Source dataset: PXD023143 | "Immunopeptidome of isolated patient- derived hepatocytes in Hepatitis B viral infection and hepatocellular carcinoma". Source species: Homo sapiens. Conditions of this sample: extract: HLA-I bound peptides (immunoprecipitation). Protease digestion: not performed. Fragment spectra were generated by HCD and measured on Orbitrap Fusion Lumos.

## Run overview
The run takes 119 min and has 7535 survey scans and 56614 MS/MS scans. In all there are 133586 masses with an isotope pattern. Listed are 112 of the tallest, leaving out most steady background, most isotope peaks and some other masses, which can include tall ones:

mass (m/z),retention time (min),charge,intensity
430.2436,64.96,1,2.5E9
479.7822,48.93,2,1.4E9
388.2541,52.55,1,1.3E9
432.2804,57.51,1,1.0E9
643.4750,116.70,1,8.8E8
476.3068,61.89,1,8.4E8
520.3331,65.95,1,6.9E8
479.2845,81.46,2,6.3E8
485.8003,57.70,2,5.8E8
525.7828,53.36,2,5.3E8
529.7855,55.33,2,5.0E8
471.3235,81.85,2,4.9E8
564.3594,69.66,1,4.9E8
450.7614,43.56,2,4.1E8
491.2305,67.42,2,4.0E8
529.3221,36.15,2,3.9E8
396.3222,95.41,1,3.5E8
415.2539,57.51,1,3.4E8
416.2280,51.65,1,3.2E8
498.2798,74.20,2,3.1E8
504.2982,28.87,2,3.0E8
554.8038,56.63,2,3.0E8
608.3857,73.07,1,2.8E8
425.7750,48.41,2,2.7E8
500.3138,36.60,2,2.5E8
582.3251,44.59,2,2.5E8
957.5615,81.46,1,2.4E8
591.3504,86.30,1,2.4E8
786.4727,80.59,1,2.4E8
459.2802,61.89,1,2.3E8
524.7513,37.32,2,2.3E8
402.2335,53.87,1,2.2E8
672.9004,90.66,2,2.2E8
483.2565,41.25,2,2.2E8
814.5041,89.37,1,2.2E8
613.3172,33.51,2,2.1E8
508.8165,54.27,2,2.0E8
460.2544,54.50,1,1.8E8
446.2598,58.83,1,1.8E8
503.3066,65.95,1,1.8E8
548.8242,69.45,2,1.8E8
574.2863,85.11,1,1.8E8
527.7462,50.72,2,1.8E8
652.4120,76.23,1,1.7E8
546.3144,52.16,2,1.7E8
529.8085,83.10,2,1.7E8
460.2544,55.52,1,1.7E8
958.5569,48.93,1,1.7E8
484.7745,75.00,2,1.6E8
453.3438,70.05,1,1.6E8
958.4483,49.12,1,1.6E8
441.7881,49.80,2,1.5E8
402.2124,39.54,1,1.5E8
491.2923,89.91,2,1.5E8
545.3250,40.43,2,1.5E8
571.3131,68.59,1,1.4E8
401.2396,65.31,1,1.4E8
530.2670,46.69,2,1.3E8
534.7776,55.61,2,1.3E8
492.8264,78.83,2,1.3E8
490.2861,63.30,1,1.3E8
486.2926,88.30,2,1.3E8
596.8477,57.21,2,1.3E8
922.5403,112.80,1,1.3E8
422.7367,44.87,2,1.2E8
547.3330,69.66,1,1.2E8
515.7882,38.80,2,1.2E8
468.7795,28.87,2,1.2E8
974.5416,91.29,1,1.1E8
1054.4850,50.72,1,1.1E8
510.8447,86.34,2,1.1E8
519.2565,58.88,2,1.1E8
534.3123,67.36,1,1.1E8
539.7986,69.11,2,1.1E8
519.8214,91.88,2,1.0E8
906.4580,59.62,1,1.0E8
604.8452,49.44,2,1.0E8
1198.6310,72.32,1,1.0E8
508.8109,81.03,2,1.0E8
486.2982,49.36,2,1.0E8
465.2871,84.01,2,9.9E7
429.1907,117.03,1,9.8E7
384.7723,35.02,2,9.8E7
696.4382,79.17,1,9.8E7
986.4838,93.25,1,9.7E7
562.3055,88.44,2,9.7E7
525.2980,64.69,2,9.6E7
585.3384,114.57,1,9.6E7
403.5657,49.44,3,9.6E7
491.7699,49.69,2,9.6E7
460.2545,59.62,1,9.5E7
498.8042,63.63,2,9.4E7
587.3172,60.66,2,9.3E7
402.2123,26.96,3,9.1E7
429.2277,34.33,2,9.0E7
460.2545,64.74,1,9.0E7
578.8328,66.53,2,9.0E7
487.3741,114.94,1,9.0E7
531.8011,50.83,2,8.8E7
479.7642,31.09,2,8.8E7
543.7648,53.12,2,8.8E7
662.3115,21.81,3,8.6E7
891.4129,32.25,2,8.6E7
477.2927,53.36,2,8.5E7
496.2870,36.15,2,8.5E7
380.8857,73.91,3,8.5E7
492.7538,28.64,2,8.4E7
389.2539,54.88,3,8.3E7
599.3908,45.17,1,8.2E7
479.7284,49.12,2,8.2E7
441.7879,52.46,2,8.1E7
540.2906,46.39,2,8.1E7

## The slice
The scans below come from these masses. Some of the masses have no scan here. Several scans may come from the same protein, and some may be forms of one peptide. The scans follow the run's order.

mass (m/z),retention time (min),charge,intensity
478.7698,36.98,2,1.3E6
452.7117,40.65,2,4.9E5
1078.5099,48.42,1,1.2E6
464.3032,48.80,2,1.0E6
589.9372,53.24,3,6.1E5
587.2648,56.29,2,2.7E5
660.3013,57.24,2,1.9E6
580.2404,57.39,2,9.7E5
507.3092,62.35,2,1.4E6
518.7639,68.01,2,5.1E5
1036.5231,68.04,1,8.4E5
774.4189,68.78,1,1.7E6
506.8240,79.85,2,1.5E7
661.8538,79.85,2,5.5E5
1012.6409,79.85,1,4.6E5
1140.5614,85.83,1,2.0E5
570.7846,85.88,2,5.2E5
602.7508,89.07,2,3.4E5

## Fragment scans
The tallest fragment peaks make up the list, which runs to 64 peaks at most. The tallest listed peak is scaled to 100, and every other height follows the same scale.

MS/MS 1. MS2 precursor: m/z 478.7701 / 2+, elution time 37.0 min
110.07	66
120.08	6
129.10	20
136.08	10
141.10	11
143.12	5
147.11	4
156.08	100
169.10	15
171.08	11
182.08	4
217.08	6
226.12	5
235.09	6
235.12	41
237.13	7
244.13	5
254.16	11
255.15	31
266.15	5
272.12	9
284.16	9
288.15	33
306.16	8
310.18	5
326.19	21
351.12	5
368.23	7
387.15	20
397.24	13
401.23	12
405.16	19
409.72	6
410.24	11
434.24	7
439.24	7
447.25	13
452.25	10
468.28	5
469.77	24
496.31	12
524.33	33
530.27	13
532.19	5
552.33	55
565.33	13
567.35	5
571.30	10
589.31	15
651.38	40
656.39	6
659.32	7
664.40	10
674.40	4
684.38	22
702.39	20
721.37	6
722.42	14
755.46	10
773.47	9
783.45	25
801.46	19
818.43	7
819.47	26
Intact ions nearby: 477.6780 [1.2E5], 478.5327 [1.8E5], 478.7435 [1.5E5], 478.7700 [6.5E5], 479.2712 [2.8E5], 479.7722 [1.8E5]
Peak annotations: y1 at 156.08, y2 at 255.15, y3 at 368.23, y6 at 651.38, y6²⁺ at 326.19, y7 at 722.42, y8 at 819.47, y8²⁺ at 410.24, b2 at 235.12, b3 at 306.16, b6 at 589.31, b7 at 702.39, b8 at 801.46, y2-H2O at 237.13, b3-H2O at 288.15, b6-H2O at 571.30, b7-H2O at 684.38, b8-H2O at 783.45, a7 at 674.40, a8 at 773.47, precursor-H2O²⁺ at 469.77, internal PA-CO at 141.10, internal PA at 169.10, internal PAP at 266.15, internal PSV at 284.16, internal PSVI at 397.24, internal PAPSV at 452.25, internal PSVIV at 496.31, internal PAPSVI at 565.33, H immonium at 110.07
Rank 1: HPAPSVIVH, almost certain

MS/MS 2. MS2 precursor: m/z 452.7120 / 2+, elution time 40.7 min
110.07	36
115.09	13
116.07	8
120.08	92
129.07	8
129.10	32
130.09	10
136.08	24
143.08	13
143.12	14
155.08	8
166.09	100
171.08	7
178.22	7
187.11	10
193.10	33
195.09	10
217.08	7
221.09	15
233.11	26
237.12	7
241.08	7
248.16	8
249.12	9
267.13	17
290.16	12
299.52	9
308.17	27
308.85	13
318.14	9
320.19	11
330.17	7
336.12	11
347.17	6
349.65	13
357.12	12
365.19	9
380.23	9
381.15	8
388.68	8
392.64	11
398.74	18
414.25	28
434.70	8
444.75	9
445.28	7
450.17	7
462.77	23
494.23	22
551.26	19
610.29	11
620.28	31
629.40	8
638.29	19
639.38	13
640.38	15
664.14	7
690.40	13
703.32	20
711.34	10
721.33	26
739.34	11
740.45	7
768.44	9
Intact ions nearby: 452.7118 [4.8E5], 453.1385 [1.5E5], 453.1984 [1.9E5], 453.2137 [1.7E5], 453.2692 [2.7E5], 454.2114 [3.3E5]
Peak annotations: y1 at 166.09, y2 at 267.13, b3 at 308.17, b4 at 365.19, b5 at 494.23, b6 at 551.26, b7 at 638.29, b8 at 739.34, y2-H2O at 249.12, b3-H2O at 290.16, b7-H2O at 620.28, b8-H2O at 721.33, a2 at 143.12, a7 at 610.29, a8 at 711.34, internal HG at 195.09, internal HGEG at 381.15, H immonium at 110.07, F immonium at 120.08
Rank 1: GIHGEGSTF, highly likely

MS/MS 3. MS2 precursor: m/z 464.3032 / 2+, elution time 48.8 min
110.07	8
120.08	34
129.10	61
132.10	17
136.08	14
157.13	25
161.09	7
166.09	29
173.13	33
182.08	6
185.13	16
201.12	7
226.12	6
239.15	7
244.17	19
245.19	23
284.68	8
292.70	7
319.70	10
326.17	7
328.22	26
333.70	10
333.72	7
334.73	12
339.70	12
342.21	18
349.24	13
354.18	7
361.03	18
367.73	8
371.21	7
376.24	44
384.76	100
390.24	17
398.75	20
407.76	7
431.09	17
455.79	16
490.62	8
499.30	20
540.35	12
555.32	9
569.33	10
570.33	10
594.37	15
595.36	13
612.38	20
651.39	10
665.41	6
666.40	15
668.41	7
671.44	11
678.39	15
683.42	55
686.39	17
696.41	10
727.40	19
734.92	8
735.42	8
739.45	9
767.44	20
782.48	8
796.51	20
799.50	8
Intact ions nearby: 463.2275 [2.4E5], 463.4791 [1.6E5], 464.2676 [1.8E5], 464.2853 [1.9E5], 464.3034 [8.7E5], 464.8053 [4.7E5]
Peak annotations: y1 at 132.10, y2 at 245.19, y6 at 671.44, y7 at 799.50, b3 at 371.21, b4 at 499.30, b5 at 612.38, b6 at 683.42, b6²⁺ at 342.21, b7 at 796.51, b7²⁺ at 398.75, y7-NH3 at 782.48, b2-H2O at 239.15, b3-NH3 at 354.18, b5-H2O at 594.37, b5-NH3 at 595.36, b6-H2O at 665.41, b6-NH3 at 666.40, b6-NH3²⁺ at 333.70, b7-NH3²⁺ at 390.24, precursor-NH3²⁺ at 455.79
Rank 1: KQNKIAIL, almost certain

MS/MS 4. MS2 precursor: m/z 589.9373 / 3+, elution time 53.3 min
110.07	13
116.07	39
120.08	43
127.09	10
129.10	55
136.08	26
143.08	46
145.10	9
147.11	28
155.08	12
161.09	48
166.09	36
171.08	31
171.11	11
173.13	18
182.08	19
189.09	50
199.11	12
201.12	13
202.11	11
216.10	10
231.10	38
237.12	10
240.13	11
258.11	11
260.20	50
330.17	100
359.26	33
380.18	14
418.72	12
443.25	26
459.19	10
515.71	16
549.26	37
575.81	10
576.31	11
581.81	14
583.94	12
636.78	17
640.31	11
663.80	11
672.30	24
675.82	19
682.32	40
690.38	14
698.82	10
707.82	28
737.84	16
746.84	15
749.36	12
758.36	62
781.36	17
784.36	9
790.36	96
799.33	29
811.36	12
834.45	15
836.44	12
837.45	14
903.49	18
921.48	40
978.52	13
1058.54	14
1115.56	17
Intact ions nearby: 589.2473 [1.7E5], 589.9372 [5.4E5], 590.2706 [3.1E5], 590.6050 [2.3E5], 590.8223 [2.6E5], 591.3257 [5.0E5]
Peak annotations: y1 at 166.09, y2 at 237.12, y8 at 834.45, y9 at 921.48, y10 at 1058.54, y11 at 1115.56, y13²⁺ at 682.32, y14²⁺ at 746.84, y15²⁺ at 790.36, b2 at 189.09, y14-H2O²⁺ at 737.84, y15-CH4SO²⁺ at 758.36, y15-H2O²⁺ at 781.36, b2-H2O at 171.08, b3-H2O at 258.11, a2 at 161.09, precursor-H2O³⁺ at 583.94, H immonium at 110.07, F immonium at 120.08
Rank 1: STSETM[Oxidation]GHSADRLAAAF, almost certain

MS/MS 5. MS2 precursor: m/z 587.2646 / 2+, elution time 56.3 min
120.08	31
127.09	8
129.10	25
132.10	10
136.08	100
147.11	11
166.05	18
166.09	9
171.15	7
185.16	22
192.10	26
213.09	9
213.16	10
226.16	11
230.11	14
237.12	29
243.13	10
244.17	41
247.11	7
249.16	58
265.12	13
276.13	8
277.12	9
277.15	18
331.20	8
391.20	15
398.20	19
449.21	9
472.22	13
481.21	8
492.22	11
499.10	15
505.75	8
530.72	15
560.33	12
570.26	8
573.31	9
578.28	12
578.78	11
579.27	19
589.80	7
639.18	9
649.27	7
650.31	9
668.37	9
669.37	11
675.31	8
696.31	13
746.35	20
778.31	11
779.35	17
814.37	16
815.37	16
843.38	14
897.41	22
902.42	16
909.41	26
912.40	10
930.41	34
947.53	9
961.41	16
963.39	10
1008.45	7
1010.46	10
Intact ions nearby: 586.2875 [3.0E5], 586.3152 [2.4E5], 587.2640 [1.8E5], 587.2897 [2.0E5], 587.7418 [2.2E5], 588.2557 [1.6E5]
Peak annotations: y1 at 132.10, y3 at 398.20, y5 at 675.31, y6 at 746.35, y7 at 909.41, y8 at 1010.46, b2 at 265.12, y2-H2O at 243.13, b2-H2O at 247.11, b4-H2O at 481.21, a2 at 237.12, Y immonium at 136.08
Rank 1: YTYANYHEL, almost certain

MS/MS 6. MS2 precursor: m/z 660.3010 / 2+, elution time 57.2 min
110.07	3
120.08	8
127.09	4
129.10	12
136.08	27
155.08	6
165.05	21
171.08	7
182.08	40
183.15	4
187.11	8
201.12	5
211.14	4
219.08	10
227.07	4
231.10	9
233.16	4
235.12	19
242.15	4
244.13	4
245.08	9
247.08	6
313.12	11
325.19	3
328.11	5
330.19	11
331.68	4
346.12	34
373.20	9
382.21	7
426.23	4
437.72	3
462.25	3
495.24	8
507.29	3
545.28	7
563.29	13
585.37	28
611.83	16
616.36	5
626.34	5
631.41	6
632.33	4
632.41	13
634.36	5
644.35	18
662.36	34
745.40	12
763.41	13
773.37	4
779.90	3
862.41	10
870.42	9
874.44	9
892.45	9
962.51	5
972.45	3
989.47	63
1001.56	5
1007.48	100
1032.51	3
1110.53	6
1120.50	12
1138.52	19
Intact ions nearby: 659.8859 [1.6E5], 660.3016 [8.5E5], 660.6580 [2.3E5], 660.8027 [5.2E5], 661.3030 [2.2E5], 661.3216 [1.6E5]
Peak annotations: y1 at 182.08, y2 at 313.12, b2 at 235.12, b4 at 462.25, b5 at 563.29, b6 at 662.36, b6²⁺ at 331.68, b7 at 763.41, b7²⁺ at 382.21, b8 at 892.45, b9 at 1007.48, b10 at 1138.52, b3-H2O at 330.19, b5-H2O at 545.28, b6-H2O at 644.35, b7-H2O at 745.40, b7-H2O²⁺ at 373.20, b8-H2O at 874.44, b8-H2O²⁺ at 437.72, b9-H2O at 989.47, b9-H2O²⁺ at 495.24, b10-H2O at 1120.50, a6 at 634.36, a10 at 1110.53, internal PL-CO at 183.15, internal TV at 201.12, internal PL at 211.14, internal DM-CO at 219.08, internal ED-H2O at 227.07, internal TE at 231.10, internal ED at 245.08, internal DM at 247.08, internal PLN at 325.19, internal TED-H2O at 328.11, internal TED at 346.12, internal PLNT at 426.23, H immonium at 110.07, Y immonium at 136.08
Rank 1: HPLNTVTEDMY, almost certain

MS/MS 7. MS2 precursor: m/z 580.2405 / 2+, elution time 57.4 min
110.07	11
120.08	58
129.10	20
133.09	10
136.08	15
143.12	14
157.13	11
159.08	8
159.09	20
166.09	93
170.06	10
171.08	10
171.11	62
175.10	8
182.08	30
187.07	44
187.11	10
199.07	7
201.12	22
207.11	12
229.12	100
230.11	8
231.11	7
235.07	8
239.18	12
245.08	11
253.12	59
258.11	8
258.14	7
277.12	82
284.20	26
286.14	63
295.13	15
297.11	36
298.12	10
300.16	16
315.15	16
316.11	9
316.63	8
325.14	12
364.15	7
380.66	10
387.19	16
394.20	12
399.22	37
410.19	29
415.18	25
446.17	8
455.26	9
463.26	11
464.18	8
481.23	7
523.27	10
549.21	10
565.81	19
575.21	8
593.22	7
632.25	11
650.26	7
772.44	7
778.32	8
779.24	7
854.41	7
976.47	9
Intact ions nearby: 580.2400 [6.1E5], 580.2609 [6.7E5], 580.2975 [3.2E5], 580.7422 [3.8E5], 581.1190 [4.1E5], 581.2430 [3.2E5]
Peak annotations: y1 at 166.09, y2 at 253.12, b2 at 315.15, b4 at 549.21, b5 at 650.26, b6 at 778.32, y3-H2O at 364.15, b2-NH3 at 298.12, b5-H2O at 632.25, internal QSM[Oxidation]T at 464.18, F immonium at 120.08, W immonium at 159.09
Rank 1: WQSM[Oxidation]TQESF, almost certain

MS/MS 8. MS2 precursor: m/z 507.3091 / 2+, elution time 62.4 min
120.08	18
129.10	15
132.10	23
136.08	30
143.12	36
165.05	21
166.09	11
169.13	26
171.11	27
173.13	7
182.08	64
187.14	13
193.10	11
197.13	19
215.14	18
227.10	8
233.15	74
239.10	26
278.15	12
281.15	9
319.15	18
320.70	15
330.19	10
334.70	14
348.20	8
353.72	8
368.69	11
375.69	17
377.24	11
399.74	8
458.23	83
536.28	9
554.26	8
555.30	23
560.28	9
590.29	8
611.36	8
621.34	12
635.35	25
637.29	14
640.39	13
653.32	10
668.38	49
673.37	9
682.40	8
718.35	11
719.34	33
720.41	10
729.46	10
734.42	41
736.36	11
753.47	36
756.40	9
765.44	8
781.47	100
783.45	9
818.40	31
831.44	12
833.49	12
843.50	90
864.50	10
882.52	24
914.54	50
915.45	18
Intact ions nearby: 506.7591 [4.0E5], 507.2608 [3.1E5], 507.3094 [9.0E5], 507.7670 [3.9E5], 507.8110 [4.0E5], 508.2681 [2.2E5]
Peak annotations: y1 at 132.10, y2 at 233.15, y6 at 729.46, y7 at 843.50, y8 at 914.54, b2 at 171.11, b5 at 555.30, b5²⁺ at 278.15, b6 at 668.38, b6²⁺ at 334.70, b7 at 781.47, b8 at 882.52, y2-H2O at 215.14, b8-H2O at 864.50, a2 at 143.12, a6 at 640.39, a7 at 753.47
Rank 1: VANNRIITL, almost certain
Further peaks fit a co-eluting peptide: VPVESSHLF [z=2] - y1 at 166.09, b2 at 197.13, y5 at 590.29, y6 at 719.34, b7 at 736.36, y7 at 818.40, y8 at 915.45

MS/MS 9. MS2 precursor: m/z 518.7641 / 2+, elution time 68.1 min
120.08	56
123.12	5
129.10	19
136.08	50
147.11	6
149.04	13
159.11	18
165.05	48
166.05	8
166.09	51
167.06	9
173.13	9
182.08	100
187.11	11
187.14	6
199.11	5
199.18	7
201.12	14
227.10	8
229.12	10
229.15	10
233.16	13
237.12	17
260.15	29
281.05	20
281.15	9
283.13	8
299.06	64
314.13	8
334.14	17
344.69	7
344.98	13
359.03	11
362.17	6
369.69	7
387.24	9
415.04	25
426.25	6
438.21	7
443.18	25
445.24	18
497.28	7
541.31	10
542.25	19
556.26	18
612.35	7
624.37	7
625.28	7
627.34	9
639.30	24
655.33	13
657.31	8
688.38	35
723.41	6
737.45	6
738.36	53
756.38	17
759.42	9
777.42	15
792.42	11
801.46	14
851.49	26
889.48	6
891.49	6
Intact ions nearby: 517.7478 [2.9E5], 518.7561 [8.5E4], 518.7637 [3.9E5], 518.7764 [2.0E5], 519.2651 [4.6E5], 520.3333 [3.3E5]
Peak annotations: y1 at 182.08, y2 at 281.15, b5 at 542.25, b6 at 655.33, b7 at 756.38, b7-H2O at 738.36, a6 at 627.34, internal PTD at 314.13, internal PTDE at 443.18, internal PTDEI at 556.26, internal PTDEIT at 657.31, Y immonium at 136.08
Rank 1: VPTDEITVY, almost certain

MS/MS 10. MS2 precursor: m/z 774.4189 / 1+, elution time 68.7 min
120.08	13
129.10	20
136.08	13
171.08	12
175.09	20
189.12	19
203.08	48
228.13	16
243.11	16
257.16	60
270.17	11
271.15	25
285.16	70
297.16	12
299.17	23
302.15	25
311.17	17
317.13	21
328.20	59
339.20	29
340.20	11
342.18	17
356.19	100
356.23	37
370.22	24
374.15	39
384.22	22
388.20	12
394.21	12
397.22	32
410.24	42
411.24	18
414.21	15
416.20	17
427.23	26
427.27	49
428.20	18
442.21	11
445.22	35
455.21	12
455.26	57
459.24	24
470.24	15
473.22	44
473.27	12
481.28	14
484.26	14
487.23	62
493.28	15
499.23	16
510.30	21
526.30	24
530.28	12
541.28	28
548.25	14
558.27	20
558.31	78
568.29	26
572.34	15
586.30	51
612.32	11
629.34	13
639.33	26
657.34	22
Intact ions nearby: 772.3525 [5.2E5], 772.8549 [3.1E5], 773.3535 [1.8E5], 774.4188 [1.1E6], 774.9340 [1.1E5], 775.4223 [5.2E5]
Peak annotations: y2 at 189.12, y6 at 473.27, y7 at 572.34, b2 at 203.08, b3 at 302.15, b5 at 416.20, b6 at 473.22, b7 at 586.30, b8 at 657.34, b6-H2O at 455.21, b7-H2O at 568.29, b8-H2O at 639.33, a2 at 175.09, a5 at 388.20, a6 at 445.22, a7 at 558.31, a8 at 629.34
Rank 1: MAVGGGLAV, almost certain

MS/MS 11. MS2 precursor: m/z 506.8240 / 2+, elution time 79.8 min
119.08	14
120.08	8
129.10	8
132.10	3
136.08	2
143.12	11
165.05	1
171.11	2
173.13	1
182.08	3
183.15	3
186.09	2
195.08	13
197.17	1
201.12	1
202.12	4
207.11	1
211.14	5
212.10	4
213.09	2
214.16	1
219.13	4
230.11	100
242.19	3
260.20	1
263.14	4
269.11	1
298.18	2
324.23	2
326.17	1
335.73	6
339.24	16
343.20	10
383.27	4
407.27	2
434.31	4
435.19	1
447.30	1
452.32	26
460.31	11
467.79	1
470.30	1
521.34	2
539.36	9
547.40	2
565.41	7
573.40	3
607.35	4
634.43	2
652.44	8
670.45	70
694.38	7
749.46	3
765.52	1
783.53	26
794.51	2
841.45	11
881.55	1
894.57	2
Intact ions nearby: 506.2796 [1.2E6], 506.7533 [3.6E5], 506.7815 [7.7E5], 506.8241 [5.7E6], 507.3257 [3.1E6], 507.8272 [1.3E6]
Peak annotations: y1 at 132.10, y2 at 219.13, y4 at 460.31, y5 at 573.40, y6 at 670.45, y6²⁺ at 335.73, y7 at 783.53, b2 at 230.11, b3 at 343.20, b7 at 794.51, b8 at 881.55, y2-H2O at 201.12, y6-H2O at 652.44, y7-H2O at 765.52, y7-H2O²⁺ at 383.27, y8-NH3 at 894.57, y8-H2O²⁺ at 447.30, b2-H2O at 212.10, b2-NH3 at 213.09, b3-NH3 at 326.17, a2 at 202.12, internal IP-CO at 183.15, internal IP at 211.14, internal LK at 242.19, internal IPL at 324.23, internal PLK at 339.24, internal IPLK at 452.32, internal PLKLS at 539.36
Rank 1: TQIPLKLSL, almost certain
Further peaks fit a co-eluting peptide: GIFSAEFLK [z=2] - b2 at 171.11, y2 at 260.20, y3 at 407.27, y5 at 607.35, y6 at 694.38, y7 at 841.45

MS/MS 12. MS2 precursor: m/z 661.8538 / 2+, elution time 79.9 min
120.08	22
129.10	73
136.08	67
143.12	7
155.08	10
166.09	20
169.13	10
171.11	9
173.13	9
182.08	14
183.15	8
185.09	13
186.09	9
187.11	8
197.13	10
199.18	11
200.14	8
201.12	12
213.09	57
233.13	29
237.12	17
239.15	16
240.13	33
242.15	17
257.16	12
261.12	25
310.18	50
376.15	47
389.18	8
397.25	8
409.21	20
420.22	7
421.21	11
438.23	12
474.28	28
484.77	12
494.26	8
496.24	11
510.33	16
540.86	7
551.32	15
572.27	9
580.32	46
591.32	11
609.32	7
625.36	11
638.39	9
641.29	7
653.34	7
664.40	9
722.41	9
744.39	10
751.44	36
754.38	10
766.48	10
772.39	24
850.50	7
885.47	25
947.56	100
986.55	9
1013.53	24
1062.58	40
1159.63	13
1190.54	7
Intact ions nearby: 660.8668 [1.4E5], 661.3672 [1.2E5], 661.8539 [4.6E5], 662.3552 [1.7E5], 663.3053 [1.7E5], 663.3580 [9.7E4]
Peak annotations: y1 at 182.08, y2 at 310.18, y3 at 438.23, y4 at 551.32, y5 at 664.40, y6 at 751.44, y7 at 850.50, y8 at 947.56, y8²⁺ at 474.28, y9 at 1062.58, y10 at 1159.63, y10²⁺ at 580.32, b2 at 261.12, b3 at 376.15, b5 at 572.27, b7 at 772.39, b8 at 885.47, b9 at 1013.53, y3-H2O at 420.22, y3-NH3 at 421.21, b6-H2O at 641.29, b7-H2O at 754.38, a2 at 233.13, a7 at 744.39, precursor-NH3²⁺ at 653.34, internal PV-CO at 169.13, internal SI-CO at 173.13, internal PD-CO at 185.09, internal VS at 187.11, internal PV at 197.13, internal SI at 201.12, internal PD at 213.09, internal IQ at 242.15, internal QK at 257.16, internal PVSI at 397.25, internal PDPV at 409.21, internal PDPVS at 496.24, internal PVSII at 510.33, internal PDPVSI at 609.32, internal PVSIIQ at 638.39, Y immonium at 136.08
Rank 1: YPDPVSIIQKY, almost certain

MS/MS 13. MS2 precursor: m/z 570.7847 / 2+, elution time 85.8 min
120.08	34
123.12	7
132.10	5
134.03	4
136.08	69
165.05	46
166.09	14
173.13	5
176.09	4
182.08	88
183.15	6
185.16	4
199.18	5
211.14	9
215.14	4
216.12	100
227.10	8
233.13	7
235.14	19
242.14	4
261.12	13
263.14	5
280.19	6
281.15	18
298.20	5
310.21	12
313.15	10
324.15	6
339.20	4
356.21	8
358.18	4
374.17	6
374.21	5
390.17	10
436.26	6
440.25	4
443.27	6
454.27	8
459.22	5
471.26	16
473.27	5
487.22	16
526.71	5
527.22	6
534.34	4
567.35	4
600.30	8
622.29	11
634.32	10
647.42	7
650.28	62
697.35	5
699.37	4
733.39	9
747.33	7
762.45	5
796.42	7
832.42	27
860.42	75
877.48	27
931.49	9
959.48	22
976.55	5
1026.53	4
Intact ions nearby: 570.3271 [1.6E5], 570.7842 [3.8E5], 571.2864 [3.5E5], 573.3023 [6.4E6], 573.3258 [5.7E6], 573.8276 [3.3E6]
Peak annotations: y1 at 182.08, y2 at 281.15, b2 at 261.12, b3 at 390.17, b4 at 487.22, b5 at 650.28, b6 at 747.33, b7 at 860.42, b8 at 959.48, y2-H2O at 263.14, y4-H2O at 473.27, a2 at 233.13, a4 at 459.22, a5 at 622.29, a7 at 832.42, a8 at 931.49, internal PL-CO at 183.15, internal PL at 211.14, internal PE at 227.10, internal PLV at 310.21, internal PEP at 324.15, internal PYP at 358.18, internal YPL at 374.21, internal PYPL at 471.26, internal PEPYPL at 697.35, Y immonium at 136.08
Rank 1: YPEPYPLVY, highly likely

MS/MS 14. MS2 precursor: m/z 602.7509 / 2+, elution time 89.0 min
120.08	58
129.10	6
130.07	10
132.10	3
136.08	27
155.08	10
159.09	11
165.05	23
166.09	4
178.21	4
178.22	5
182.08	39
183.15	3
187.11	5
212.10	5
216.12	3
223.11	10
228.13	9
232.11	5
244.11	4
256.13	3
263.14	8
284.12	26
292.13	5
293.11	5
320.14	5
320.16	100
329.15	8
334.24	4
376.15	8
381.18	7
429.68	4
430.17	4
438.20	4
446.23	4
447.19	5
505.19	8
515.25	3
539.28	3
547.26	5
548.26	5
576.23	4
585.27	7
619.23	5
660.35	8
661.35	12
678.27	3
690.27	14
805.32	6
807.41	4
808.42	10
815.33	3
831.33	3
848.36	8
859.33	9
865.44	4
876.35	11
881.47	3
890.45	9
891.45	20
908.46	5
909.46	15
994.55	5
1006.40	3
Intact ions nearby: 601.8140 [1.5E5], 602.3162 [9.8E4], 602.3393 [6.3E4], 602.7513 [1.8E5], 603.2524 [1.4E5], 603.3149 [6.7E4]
Peak annotations: y1 at 182.08, y2 at 329.15, b4 at 447.19, b5 at 576.23, b6 at 690.27, b7 at 876.35, b7-NH3 at 859.33, b8-NH3 at 1006.40, a7 at 848.36, internal PYD at 376.15, internal PYDE at 505.19, internal PYDEN at 619.23, internal PYDENW at 805.32, F immonium at 120.08, Y immonium at 136.08, W immonium at 159.09
Rank 1: APYDENWFY, almost certain

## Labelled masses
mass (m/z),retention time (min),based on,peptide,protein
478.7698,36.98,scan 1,HPAPSVIVH,ZBTB4
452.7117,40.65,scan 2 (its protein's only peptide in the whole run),GIHGEGSTF,FAN1 (rests on one peptide)
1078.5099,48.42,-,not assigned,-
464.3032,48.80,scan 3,KQNKIAIL,MPP1
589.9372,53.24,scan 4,STSETM[Oxidation]GHSADRLAAAF,HADHB
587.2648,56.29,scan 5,YTYANYHEL,SPIC
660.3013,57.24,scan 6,HPLNTVTEDMY,MPP1
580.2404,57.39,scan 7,WQSM[Oxidation]TQESF,SUN2
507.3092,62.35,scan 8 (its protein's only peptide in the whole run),VANNRIITL,RUFY3 (rests on one peptide)
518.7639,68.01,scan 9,VPTDEITVY,IARS1
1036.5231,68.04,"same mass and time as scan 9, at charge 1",VPTDEITVY,IARS1
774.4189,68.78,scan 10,MAVGGGLAV,IFI6
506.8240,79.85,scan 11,TQIPLKLSL,CYP3A4
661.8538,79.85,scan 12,YPDPVSIIQKY,IARS1
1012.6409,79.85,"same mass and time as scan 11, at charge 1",TQIPLKLSL,CYP3A4
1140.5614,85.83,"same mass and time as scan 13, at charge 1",YPEPYPLVY,ZBTB4
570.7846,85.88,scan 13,YPEPYPLVY,ZBTB4
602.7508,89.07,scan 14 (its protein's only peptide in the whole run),APYDENWFY,RPS19 (rests on one peptide)

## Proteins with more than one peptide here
- Scans 1 and 13: 2 peptides of Zinc finger and BTB domain-containing protein 4 (ZBTB4, Q9P1Z0). These scans cover residues 476-484 and 918-926 of its 1013 residues.
- Scans 3 and 6: 2 peptides of 55 kDa erythrocyte membrane protein (MPP1, Q00013). These scans cover residues 38-48 and 371-378 of its 466 residues.
- Scans 9 and 12: 2 peptides of Isoleucine--tRNA ligase, cytoplasmic (IARS1, P41252). These scans cover residues 608-618 and 1004-1012 of its 1262 residues.